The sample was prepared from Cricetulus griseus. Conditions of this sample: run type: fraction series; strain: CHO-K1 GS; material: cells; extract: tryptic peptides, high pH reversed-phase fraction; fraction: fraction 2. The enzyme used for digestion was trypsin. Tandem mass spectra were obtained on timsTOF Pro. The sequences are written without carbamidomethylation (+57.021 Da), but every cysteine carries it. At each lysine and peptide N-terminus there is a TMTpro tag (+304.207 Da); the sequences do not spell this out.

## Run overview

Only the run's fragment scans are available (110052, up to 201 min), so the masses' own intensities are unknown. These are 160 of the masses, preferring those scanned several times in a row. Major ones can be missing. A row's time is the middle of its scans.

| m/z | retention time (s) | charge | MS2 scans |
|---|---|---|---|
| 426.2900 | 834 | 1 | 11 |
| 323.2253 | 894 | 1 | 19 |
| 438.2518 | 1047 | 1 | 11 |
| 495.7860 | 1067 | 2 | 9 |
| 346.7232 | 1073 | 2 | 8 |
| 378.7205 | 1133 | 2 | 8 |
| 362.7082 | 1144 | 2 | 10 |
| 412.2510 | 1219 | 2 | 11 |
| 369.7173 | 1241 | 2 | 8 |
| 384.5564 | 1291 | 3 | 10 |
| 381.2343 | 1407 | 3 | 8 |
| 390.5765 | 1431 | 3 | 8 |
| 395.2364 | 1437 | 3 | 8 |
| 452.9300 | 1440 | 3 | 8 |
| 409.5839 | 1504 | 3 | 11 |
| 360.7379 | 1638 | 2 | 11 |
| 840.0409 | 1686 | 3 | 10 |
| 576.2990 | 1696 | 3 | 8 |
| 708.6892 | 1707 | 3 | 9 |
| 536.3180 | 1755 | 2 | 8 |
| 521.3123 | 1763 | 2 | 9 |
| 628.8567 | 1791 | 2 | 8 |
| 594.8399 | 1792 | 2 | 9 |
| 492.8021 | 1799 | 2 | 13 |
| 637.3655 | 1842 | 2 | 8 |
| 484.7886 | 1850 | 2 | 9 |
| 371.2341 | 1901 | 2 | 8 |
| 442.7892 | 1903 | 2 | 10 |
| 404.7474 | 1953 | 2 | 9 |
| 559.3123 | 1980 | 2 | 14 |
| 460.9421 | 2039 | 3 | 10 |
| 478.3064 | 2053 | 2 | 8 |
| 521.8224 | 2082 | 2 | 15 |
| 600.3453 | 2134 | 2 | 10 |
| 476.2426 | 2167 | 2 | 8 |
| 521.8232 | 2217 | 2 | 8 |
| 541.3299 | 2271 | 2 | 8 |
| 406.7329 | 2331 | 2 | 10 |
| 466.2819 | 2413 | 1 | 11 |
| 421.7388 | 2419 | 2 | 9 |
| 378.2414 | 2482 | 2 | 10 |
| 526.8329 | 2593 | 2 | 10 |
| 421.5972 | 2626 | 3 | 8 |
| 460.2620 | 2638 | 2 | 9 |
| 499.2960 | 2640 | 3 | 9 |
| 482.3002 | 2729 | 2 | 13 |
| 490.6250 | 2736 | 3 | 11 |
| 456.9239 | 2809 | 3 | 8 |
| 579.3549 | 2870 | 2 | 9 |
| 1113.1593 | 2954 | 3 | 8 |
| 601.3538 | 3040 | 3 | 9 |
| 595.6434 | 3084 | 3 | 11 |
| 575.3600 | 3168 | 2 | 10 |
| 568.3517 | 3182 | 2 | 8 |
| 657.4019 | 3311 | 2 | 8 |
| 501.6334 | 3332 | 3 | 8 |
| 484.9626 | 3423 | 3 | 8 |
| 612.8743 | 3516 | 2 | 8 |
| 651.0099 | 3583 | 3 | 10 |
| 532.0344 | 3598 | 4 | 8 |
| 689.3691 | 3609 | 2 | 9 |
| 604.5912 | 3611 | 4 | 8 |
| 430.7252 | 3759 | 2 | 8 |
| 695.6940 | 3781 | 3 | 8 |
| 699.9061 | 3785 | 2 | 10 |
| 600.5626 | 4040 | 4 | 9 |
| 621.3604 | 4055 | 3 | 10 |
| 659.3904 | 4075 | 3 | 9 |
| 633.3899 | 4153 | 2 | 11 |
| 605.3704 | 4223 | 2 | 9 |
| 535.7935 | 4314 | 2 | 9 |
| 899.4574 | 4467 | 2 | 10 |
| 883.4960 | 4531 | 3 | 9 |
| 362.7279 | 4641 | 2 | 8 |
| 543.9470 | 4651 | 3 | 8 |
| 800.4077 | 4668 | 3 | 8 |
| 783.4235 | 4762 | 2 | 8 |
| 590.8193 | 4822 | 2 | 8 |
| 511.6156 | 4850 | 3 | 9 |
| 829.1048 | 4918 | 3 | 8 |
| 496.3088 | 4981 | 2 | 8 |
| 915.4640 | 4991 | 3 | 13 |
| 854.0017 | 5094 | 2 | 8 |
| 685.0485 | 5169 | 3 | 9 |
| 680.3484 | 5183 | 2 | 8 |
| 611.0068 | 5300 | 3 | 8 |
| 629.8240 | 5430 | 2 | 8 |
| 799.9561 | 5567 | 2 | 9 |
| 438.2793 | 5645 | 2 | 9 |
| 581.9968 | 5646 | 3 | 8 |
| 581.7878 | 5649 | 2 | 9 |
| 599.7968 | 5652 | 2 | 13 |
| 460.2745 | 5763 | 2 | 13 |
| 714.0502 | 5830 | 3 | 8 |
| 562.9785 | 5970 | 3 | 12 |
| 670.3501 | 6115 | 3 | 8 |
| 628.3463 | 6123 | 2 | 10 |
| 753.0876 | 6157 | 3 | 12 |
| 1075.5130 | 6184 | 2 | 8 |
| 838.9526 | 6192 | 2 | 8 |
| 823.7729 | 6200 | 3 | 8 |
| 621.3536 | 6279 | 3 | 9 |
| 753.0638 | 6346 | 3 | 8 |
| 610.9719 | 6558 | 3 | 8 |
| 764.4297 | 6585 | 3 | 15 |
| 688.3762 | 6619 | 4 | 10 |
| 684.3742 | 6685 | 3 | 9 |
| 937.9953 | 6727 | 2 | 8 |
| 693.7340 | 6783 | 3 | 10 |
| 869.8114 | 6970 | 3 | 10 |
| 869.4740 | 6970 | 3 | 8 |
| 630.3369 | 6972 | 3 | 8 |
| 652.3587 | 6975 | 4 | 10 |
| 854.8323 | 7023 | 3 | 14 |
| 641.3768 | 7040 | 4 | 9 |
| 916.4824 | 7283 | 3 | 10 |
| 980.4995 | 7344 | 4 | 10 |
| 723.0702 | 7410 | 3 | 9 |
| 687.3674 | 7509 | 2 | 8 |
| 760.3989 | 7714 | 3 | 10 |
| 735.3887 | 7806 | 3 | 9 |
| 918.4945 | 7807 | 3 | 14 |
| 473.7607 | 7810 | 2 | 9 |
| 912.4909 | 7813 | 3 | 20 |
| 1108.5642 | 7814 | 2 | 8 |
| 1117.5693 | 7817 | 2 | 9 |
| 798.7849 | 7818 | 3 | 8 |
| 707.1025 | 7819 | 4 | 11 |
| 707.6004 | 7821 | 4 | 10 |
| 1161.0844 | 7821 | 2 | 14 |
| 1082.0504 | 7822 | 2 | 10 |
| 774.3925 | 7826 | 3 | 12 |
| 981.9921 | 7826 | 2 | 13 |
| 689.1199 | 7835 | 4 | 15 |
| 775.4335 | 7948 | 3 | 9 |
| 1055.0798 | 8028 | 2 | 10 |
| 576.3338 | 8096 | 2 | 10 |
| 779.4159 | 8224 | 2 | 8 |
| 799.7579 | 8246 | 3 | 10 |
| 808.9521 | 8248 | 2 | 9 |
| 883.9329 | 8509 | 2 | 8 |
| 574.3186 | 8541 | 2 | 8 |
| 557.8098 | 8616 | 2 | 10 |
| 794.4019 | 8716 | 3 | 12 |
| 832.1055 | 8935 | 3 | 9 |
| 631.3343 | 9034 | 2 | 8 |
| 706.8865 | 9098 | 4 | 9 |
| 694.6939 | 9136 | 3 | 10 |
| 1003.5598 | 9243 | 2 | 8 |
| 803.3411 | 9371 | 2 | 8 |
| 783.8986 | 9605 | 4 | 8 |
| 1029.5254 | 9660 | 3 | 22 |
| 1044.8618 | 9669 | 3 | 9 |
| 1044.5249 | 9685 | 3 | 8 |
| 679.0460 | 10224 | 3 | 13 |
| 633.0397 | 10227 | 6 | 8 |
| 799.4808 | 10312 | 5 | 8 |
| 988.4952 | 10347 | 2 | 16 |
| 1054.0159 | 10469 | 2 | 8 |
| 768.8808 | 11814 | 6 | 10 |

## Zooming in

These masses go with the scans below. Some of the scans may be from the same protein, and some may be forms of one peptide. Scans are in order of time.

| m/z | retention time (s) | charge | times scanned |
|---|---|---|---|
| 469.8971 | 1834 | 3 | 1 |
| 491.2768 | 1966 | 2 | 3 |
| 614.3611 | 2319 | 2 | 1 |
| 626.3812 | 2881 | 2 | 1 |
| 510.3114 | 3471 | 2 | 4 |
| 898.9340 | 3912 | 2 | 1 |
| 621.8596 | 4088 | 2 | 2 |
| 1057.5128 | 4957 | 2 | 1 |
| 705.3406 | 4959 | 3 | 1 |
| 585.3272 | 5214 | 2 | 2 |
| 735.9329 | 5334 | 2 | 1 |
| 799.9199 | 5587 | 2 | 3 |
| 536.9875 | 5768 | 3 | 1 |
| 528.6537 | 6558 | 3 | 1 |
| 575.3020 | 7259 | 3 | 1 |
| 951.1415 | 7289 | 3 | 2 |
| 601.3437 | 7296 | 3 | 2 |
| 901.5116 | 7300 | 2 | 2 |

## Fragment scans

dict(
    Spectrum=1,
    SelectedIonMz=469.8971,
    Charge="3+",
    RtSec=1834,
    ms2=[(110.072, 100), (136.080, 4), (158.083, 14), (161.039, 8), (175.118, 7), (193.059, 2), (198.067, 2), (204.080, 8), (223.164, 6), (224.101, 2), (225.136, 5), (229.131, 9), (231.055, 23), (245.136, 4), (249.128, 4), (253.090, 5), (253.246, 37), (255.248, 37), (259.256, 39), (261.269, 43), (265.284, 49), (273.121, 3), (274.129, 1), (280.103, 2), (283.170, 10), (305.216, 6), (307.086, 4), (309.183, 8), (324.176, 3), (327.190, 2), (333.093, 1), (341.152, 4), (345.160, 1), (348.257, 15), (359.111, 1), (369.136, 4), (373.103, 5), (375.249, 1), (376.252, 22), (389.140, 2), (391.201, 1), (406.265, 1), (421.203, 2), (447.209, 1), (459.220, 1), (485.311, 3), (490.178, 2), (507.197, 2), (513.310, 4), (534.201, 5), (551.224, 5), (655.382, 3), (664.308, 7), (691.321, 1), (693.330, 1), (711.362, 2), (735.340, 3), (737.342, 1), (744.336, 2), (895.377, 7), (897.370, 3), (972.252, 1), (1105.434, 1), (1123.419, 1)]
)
Peptide matches:
1) AHCAICTDR | 0.99
Ions assigned: 110.07 [immonium H]; 175.12 [y1]; 273.12 [y2-NH3]; 305.22 [whole tag]; 345.16 [internal-CAI]; 348.26 [a1]; 369.14 [internal-HCA]; 376.25 [b1]; 485.31 [a2]; 513.31 [b2]; 534.20 [y4-NH3]; 551.22 [y4]; 664.31 [y5]; 735.34 [y6]; 895.38 [y7]

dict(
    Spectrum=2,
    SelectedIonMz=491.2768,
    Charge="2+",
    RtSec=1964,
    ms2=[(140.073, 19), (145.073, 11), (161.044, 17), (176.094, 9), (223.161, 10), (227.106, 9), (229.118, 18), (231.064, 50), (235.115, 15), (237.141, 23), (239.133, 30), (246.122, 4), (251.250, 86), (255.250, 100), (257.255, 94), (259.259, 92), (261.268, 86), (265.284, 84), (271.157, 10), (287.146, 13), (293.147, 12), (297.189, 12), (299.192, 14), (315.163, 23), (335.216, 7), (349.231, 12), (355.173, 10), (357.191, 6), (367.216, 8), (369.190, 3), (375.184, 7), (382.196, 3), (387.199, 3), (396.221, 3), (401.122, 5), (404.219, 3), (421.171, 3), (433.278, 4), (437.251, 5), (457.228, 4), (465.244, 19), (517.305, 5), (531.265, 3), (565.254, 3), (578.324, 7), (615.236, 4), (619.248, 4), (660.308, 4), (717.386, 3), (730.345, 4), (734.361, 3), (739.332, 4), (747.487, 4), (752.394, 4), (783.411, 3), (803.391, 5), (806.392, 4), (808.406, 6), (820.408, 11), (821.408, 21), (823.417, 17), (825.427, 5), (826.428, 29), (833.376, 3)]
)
Peptide matches: no peptide assigned

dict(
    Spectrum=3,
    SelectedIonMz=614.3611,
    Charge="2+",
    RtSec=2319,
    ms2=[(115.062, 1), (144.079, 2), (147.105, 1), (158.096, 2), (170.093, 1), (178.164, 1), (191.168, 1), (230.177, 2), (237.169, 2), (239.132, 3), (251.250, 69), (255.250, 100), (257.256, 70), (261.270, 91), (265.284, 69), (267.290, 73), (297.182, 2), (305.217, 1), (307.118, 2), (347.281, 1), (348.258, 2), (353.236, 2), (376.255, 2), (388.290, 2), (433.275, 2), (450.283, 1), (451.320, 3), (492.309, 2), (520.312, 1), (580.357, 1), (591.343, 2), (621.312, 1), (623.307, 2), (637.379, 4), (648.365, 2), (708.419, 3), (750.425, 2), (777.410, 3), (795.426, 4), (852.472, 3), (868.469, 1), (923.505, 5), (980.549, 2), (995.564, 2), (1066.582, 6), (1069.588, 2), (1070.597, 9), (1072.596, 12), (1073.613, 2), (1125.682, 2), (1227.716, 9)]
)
Peptide matches:
1) AGSAGEK | 0.90
Ions assigned: 305.22 [whole tag]; 348.26 [a1]; 376.26 [b1]; 433.28 [b2]; 451.32 [y1]; 492.31 [a3]; 520.31 [b3]; 580.36 [y2]; 591.34 [b4]; 637.38 [y3]; 648.37 [b5]; 708.42 [y4]; 777.41 [b6]; 852.47 [y6]; 1227.72 [precursor]

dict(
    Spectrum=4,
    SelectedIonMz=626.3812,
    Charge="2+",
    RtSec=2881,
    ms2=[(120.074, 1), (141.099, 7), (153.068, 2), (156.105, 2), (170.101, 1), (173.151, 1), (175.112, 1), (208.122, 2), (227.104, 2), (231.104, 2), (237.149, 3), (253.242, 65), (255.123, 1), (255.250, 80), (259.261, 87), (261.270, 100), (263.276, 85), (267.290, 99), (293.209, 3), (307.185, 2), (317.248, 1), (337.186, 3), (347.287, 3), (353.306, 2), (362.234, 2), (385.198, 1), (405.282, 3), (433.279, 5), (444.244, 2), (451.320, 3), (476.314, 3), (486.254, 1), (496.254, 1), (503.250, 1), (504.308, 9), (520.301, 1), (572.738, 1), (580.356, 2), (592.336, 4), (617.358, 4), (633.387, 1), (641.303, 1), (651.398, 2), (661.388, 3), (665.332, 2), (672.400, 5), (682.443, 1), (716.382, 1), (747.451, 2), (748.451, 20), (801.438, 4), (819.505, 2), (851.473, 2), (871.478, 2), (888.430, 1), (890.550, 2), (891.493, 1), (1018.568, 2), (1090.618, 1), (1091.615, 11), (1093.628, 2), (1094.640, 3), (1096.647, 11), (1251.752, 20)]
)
Peptide matches:
1) GAAPAEK | 0.90
Ions assigned: 362.23 [b1]; 405.28 [a2]; 433.28 [b2]; 451.32 [y1]; 476.31 [a3]; 504.31 [b3]; 580.36 [y2]; 633.39 [y3-H2O]; 651.40 [y3]; 672.40 [b5]; 748.45 [y4]; 801.44 [b6]; 1251.75 [precursor]

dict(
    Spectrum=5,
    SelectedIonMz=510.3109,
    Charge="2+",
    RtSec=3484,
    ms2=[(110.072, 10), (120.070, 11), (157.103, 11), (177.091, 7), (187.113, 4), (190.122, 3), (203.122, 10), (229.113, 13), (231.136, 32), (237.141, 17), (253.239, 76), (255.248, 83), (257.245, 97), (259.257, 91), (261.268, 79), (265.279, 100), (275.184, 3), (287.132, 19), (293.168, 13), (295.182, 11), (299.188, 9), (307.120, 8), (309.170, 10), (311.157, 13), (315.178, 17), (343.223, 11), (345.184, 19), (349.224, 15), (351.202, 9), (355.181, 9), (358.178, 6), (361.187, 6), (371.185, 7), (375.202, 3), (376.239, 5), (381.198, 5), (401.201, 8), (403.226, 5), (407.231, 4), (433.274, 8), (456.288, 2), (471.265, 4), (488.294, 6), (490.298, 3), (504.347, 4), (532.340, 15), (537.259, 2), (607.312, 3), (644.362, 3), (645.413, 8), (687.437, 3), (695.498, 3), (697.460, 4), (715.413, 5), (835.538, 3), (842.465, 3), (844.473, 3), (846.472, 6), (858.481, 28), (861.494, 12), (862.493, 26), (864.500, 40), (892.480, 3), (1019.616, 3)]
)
Peptide matches:
1) AGVLAER | 0.90
Ions assigned: 287.13 [y2-NH3]; 358.18 [y3-NH3]; 375.20 [y3]; 433.27 [b2]; 471.27 [y4-NH3]; 504.35 [a3]; 532.34 [b3]; 644.36 [y6]; 645.41 [b4]; 1019.62 [precursor]

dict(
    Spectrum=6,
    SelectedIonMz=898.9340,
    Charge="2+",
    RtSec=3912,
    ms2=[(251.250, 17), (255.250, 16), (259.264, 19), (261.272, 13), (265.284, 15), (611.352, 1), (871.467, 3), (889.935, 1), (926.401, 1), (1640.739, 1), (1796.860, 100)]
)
Peptide matches:
1) EACTCPYCK | 0.90
Ions assigned: 611.35 [y2]; 871.47 [y4]; 889.94 [precursor-H2O^2]; 926.40 [b5]; 1796.86 [precursor]

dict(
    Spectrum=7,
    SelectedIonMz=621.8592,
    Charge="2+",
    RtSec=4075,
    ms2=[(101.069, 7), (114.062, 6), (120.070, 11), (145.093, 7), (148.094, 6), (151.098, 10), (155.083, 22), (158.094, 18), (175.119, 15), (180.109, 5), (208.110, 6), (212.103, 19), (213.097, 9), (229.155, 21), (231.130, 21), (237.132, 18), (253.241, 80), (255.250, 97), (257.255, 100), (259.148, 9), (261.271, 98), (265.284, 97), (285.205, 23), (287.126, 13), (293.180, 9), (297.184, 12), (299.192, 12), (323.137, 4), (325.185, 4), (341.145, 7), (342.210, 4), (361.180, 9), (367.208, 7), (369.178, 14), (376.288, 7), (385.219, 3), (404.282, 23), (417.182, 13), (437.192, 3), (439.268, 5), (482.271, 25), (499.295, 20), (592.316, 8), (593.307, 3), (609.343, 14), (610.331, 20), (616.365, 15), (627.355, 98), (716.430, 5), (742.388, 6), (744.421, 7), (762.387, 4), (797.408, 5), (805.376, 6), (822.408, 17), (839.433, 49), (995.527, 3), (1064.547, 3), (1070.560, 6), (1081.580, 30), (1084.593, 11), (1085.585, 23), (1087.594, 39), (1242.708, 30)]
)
Peptide matches:
1) VPDQPGGLR | 0.99
Ions assigned: 158.09 [y1-NH3]; 175.12 [y1]; 212.10 [internal-PGG]; 325.19 [internal-PGGL]; 341.15 [internal-PDQ]; 376.29 [a1]; 385.22 [y4-NH3]; 404.28 [b1]; 482.27 [y5-NH3]; 499.30 [y5]; 610.33 [y6-NH3]; 616.37 [b3]; 627.36 [y6]; 716.43 [a4]; 742.39 [y7]; 744.42 [b4]; 822.41 [y8-NH3]; 839.43 [y8]; 1242.71 [precursor]

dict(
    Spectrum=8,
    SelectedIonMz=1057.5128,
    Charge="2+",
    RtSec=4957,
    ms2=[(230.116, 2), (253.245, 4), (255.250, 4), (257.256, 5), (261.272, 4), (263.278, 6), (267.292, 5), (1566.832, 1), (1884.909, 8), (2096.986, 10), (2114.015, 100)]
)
Peptide matches:
1) EGLRPGDTTSTFCGTPN | 0.60
2) other | 0.40
Ions assigned: 230.12 [y2]; 1566.83 [b12]; 1884.91 [b15]; 2114.02 [precursor]

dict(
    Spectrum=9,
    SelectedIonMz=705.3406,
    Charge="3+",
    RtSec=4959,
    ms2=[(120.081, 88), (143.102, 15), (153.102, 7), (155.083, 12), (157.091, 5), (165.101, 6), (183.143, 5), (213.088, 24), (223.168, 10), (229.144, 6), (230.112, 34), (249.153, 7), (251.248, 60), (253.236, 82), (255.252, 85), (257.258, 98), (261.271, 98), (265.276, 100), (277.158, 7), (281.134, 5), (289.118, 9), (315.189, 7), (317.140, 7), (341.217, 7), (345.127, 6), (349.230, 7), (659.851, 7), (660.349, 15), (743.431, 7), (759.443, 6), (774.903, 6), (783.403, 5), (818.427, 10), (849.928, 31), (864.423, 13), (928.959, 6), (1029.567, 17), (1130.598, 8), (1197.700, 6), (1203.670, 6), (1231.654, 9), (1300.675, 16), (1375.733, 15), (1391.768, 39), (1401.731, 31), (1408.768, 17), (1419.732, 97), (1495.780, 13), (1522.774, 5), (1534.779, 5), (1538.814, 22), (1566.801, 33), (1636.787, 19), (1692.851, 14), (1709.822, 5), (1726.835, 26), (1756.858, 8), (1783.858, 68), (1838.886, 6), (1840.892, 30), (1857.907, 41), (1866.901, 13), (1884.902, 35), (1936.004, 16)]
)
Peptide matches:
1) EGLRPGDTTSTFCGTPN | 0.99
Ions assigned: 120.08 [immonium F]; 213.09 [y2-NH3]; 230.11 [y2]; 659.85 [b10^2]; 743.43 [b4-NH3]; 774.90 [b12-H2O^2]; 1029.57 [b7]; 1130.60 [b8]; 1231.65 [b9]; 1300.68 [b10-H2O]; 1401.73 [b11-H2O]; 1419.73 [b11]; 1538.81 [a12]; 1566.80 [b12]; 1709.82 [b13-NH3]; 1726.84 [b13]; 1783.86 [b14]; 1866.90 [b15-H2O]; 1884.90 [b15]

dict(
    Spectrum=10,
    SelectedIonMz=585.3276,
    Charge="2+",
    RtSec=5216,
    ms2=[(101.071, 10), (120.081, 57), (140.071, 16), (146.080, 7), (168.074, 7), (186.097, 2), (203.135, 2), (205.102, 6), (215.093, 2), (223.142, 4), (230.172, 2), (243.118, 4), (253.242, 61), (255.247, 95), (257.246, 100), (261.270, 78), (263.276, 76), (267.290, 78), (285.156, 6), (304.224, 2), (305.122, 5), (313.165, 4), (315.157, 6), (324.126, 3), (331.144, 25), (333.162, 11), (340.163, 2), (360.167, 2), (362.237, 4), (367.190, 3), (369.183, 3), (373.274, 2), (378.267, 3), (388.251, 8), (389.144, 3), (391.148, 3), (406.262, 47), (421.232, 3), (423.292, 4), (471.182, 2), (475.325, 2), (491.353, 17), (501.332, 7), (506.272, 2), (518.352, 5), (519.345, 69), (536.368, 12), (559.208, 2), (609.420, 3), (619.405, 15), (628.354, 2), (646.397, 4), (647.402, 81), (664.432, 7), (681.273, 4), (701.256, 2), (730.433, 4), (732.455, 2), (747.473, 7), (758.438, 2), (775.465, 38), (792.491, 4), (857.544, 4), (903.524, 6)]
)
Peptide matches:
1) TLQQQTF | 0.85
2) other | 0.15
Ions assigned: 101.07 [immonium Q]; 120.08 [immonium F]; 378.27 [a1]; 406.26 [b1]; 491.35 [a2]; 501.33 [b2-H2O]; 519.35 [b2]; 619.41 [a3]; 647.40 [b3]; 747.47 [a4]; 758.44 [b4-NH3]; 775.47 [b4]; 903.52 [b5]

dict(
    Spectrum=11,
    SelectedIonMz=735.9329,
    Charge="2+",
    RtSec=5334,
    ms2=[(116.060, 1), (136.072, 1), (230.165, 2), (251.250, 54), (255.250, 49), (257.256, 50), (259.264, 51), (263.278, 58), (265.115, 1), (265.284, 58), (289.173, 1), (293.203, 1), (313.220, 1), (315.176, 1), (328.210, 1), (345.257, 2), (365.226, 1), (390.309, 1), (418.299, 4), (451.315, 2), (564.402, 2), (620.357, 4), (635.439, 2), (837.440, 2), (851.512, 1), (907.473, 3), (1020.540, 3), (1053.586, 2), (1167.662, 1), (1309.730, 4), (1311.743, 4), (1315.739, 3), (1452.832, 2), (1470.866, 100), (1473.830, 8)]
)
Peptide matches:
1) LSDDTALK | 0.75
2) other | 0.25
Ions assigned: 390.31 [a1]; 418.30 [b1]; 451.32 [y1]; 564.40 [y2]; 620.36 [b3]; 635.44 [y3]; 851.51 [y5]; 907.47 [b6]; 1020.54 [b7]; 1053.59 [y7]; 1470.87 [precursor]

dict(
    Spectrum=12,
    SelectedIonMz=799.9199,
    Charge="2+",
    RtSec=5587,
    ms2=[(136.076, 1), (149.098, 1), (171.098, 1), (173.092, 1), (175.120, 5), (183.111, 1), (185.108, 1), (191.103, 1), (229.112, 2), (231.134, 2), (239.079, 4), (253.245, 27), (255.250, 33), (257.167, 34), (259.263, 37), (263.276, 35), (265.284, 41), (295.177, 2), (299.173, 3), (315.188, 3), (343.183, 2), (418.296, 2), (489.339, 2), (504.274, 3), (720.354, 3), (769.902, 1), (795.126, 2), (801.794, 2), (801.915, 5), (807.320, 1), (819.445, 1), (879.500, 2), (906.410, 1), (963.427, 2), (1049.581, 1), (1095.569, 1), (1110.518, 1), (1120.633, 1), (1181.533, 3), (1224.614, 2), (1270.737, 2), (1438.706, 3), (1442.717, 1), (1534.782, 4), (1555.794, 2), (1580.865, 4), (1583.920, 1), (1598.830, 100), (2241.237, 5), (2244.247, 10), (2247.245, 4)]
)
Peptide matches:
1) IAFGGETDEVTR | 0.90
Ions assigned: 175.12 [y1]; 418.30 [b1]; 489.34 [b2]; 504.27 [y4]; 720.35 [y6]; 879.50 [b6]; 906.41 [y8]; 963.43 [y9]; 1095.57 [b8]; 1110.52 [y10]; 1181.53 [y11]; 1224.61 [b9]; 1598.83 [precursor]

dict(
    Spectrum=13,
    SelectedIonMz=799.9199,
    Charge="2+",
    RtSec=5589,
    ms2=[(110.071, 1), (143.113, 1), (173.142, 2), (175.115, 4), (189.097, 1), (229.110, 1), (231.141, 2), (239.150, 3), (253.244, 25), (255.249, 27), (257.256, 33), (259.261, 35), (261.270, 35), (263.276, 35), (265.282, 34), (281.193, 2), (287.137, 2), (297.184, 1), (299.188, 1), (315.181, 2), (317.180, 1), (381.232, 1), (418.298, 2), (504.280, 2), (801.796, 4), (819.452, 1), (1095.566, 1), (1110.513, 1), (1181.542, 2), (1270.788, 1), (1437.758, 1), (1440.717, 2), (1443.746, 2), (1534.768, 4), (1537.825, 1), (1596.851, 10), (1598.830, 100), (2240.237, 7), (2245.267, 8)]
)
The same precursor as scan 12 and at about the same time. The peaks in common include scan 12's b1, b8, y4, y10 and y11.
Peptide matches:
1) IAFGGETDEVTR | 0.90
Ions assigned: 418.30 [b1]; 504.28 [y4]; 1095.57 [b8]; 1110.51 [y10]; 1181.54 [y11]; 1598.83 [precursor]

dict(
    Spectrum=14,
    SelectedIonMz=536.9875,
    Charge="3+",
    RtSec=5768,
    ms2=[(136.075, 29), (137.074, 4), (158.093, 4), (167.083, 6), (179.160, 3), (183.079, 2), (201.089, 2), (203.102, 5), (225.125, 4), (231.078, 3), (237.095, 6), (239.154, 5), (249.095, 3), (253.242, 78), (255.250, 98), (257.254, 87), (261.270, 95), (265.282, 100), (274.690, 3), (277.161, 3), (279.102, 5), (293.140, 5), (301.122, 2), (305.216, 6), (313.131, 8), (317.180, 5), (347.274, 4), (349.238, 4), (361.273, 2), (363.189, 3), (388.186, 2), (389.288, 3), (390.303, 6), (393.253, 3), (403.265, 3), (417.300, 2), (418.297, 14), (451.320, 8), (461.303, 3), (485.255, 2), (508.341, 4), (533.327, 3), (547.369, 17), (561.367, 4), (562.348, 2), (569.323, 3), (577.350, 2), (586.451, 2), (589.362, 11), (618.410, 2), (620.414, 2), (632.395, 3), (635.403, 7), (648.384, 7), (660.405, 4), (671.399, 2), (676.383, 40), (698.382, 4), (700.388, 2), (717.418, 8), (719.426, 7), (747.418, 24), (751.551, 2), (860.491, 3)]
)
Peptide matches:
1) IEEALNSPK | 0.90
Ions assigned: 274.69 [y2^2]; 305.22 [whole tag]; 390.30 [a1]; 418.30 [b1]; 451.32 [y1]; 635.40 [y3]; 648.38 [a3]; 676.38 [b3]; 719.43 [a4]; 747.42 [b4]

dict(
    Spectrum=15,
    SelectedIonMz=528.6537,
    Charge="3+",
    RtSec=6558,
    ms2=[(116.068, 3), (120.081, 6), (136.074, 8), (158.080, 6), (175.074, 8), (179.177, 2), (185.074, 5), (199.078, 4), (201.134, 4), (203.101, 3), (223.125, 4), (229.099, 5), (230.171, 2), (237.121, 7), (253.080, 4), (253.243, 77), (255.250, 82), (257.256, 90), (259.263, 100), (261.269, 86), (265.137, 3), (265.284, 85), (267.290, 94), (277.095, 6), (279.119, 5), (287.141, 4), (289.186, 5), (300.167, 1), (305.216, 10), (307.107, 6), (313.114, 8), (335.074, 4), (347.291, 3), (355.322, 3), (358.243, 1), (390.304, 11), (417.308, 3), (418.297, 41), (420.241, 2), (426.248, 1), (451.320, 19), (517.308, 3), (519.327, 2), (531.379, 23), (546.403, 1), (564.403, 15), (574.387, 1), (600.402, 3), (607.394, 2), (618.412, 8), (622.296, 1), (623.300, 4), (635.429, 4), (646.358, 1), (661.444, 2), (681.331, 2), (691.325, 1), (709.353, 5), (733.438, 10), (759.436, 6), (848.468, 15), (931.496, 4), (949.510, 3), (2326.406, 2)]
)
Peptide matches:
1) ILSDDTALK | 0.99
Ions assigned: 390.30 [a1]; 418.30 [b1]; 451.32 [y1]; 531.38 [b2]; 564.40 [y2]; 600.40 [b3-H2O]; 618.41 [b3]; 635.43 [y3]; 733.44 [b4]; 848.47 [b5]; 931.50 [b6-H2O]; 949.51 [b6]

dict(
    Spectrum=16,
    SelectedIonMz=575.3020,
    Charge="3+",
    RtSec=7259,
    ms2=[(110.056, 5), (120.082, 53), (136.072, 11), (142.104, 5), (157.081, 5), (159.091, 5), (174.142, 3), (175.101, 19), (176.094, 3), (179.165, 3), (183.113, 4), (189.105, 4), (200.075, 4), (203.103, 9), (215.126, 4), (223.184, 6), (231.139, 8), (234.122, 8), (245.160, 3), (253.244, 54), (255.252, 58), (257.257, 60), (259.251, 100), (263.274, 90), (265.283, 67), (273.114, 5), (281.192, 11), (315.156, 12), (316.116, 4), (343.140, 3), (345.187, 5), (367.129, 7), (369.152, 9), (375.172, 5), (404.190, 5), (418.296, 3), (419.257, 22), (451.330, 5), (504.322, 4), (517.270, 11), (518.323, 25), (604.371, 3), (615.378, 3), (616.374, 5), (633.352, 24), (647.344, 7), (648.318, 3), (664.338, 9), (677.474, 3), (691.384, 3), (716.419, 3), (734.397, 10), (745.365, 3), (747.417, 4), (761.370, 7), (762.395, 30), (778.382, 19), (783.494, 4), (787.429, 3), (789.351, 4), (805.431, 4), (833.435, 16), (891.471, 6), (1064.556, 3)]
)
Peptide matches:
1) NVDEAINFINDR | 0.99
Ions assigned: 120.08 [immonium F]; 273.11 [y2-NH3]; 316.12 [internal-DEA]; 404.19 [y3]; 419.26 [b1]; 517.27 [y4]; 518.32 [b2]; 633.35 [b3]; 664.34 [y5]; 734.40 [a4]; 745.37 [b4-NH3]; 761.37 [y6-NH3]; 762.40 [b4]; 778.38 [y6]; 805.43 [a5]; 833.44 [b5]; 891.47 [y7]

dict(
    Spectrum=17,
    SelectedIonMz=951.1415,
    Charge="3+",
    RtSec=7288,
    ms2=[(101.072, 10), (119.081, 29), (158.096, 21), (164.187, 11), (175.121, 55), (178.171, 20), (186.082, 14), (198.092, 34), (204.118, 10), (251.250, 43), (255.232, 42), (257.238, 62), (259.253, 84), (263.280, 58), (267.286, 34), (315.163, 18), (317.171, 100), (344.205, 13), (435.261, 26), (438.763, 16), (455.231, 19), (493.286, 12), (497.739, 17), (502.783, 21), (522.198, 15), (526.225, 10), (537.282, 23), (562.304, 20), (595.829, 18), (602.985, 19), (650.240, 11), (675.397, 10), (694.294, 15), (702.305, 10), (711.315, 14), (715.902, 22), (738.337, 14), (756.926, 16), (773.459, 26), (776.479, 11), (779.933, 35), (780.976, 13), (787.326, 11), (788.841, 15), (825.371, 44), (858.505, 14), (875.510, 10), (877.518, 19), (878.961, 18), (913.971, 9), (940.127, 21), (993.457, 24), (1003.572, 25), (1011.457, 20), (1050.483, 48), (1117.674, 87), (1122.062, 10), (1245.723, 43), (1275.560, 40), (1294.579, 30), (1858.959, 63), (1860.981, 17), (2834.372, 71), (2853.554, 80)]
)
Peptide matches:
1) EQLVTQLQWQENGPASSDTPYR | 0.90
Ions assigned: 101.07 [immonium Q]; 175.12 [y1]; 675.40 [b3]; 702.31 [y13-H2O^2]; 711.32 [y13^2]; 738.34 [y6]; 825.37 [y7]; 875.51 [b5]; 993.46 [y9]; 1003.57 [b6]; 1050.48 [y10]; 1275.56 [y12-H2O]; 1858.96 [b13]

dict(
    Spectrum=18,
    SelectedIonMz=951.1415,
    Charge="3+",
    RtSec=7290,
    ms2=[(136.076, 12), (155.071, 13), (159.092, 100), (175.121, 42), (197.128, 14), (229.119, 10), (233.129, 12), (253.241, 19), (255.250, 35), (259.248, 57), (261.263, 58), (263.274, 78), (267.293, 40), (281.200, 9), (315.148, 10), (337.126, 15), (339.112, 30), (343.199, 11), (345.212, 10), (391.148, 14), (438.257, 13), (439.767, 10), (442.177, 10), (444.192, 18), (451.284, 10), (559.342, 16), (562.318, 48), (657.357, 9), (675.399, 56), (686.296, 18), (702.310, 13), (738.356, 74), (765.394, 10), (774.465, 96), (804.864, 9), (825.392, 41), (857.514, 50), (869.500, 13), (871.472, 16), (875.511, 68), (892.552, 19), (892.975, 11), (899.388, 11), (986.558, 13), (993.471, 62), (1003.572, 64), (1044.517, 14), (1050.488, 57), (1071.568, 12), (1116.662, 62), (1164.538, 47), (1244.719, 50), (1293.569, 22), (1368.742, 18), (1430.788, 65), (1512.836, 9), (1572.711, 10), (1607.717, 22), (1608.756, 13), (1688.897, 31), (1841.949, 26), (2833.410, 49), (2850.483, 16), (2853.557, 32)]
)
Same precursor as scan 17 and at about the same time. Recurring here: scan 17's b3, b5, b6, y1, y9 and y10.
Peptide matches:
1) EQLVTQLQWQENGPASSDTPYR | 0.99
Ions assigned: 136.08 [immonium Y]; 159.09 [immonium W]; 175.12 [y1]; 315.15 [internal-QW]; 343.20 [internal-TQL]; 391.15 [internal-SSDT]; 444.19 [internal-WQE]; 562.32 [b2]; 675.40 [b3]; 702.31 [y13-H2O^2]; 738.36 [y6]; 774.47 [b4]; 857.51 [b5-H2O]; 875.51 [b5]; 986.56 [b6-NH3]; 993.47 [y9]; 1003.57 [b6]; 1050.49 [y10]; 1116.66 [b7]; 1164.54 [y11]; 1244.72 [b8]; 1293.57 [y12]; 1430.79 [b9]; 1607.72 [y14]; 1841.95 [b13-NH3]

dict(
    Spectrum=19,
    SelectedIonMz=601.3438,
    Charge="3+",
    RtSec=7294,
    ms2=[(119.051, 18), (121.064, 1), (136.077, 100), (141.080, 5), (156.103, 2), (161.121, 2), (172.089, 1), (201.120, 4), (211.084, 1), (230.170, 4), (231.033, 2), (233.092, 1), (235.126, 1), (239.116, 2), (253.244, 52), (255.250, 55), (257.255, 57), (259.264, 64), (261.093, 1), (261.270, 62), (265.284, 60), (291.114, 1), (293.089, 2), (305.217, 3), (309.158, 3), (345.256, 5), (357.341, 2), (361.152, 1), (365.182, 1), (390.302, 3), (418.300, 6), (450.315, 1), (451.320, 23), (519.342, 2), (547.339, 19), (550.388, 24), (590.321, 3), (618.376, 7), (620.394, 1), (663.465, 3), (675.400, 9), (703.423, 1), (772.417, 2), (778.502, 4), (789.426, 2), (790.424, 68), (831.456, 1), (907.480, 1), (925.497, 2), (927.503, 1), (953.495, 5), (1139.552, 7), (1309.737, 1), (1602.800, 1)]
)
Peptide matches:
1) LEAGDYADLVK | 0.99
Ions assigned: 136.08 [immonium Y]; 305.22 [whole tag]; 390.30 [a1]; 418.30 [b1]; 451.32 [y1]; 519.34 [a2]; 547.34 [b2]; 550.39 [y2]; 618.38 [b3]; 663.47 [y3]; 675.40 [b4]; 772.42 [b5-H2O]; 778.50 [y4]; 790.42 [b5]; 925.50 [a6]; 953.50 [b6]; 1139.55 [b8]

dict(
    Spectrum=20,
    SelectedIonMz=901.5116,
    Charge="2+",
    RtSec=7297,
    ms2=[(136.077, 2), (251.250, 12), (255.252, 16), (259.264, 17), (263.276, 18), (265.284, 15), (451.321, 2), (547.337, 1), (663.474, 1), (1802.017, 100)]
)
Same neutral mass as scan 19, in a different charge state and at about the same time. The peaks in common include scan 19's b2, y1 and y3.
Peptide matches:
1) LEAGDYADLVK | 0.90
Ions assigned: 136.08 [immonium Y]; 451.32 [y1]; 547.34 [b2]; 663.47 [y3]; 1802.02 [precursor]

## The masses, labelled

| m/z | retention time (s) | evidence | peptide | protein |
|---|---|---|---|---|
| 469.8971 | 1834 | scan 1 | AHCAICTDR | Prkci |
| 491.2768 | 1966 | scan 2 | not assigned | - |
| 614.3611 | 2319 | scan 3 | AGSAGEK | Ckap5 |
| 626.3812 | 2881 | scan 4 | GAAPAEK | Preb |
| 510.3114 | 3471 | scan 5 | AGVLAER | Receptor-type tyrosine-protein phosphatase alpha (G3H444) |
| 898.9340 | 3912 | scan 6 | EACTCPYCK | Sp1 |
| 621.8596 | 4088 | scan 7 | VPDQPGGLR | Preb |
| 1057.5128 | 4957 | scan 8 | EGLRPGDTTSTFCGTPN (uncertain) | Prkci, if the peptide is right |
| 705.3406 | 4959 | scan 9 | EGLRPGDTTSTFCGTPN | Prkci |
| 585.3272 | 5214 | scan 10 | TLQQQTF | Rad23b |
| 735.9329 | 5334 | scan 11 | LSDDTALK (uncertain) | Rad23b, if the peptide is right |
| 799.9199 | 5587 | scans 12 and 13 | IAFGGETDEVTR | Aldehyde dehydrogenase (A0A9J7GDZ1) |
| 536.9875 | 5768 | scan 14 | IEEALNSPK | Receptor-type tyrosine-protein phosphatase alpha (G3H444) |
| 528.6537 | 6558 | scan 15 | ILSDDTALK | Rad23b |
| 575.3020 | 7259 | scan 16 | NVDEAINFINDR | Aldehyde dehydrogenase (A0A9J7GDZ1) |
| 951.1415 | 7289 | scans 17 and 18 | EQLVTQLQWQENGPASSDTPYR | Preb |
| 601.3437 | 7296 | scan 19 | LEAGDYADLVK | Ckap5 |
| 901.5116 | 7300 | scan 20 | LEAGDYADLVK | Ckap5 |

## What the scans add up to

- Scans 1 and 9: 2 peptides of Protein kinase C (Prkci, A0A8C2LDE5). These scans cover residues 152-160 and 402-418 of its 596 residues. Scan 8 may belong here too.
- Scans 3, 19 and 20: 2 peptides of Cytoskeleton-associated protein 5 (Ckap5, A0A8C2M2M6). These scans cover residues 312-322 and 505-511 of its 2032 residues.
- Scans 4, 7, 17 and 18: 3 peptides of Prolactin regulatory element-binding protein (Preb, G3GXS8). These scans cover residues 120-126, 225-246 and 255-263 of its 417 residues.
- Scans 5 and 14: 2 peptides of Receptor-type tyrosine-protein phosphatase alpha (I79_005039, G3H444). These scans cover residues 961-967 and 1051-1059 of its 1074 residues.
- Scans 10 and 15: 2 peptides of UV excision repair protein RAD23 (Rad23b, A0A8C2LWD6). These scans cover residues 7-13 and 52-60 of its 418 residues. Scan 11 may belong here too.
- Scans 12, 13 and 16: 2 peptides of Aldehyde dehydrogenase (LOC100757658, A0A9J7GDZ1). These scans cover residues 300-311 and 344-355 of its 508 residues.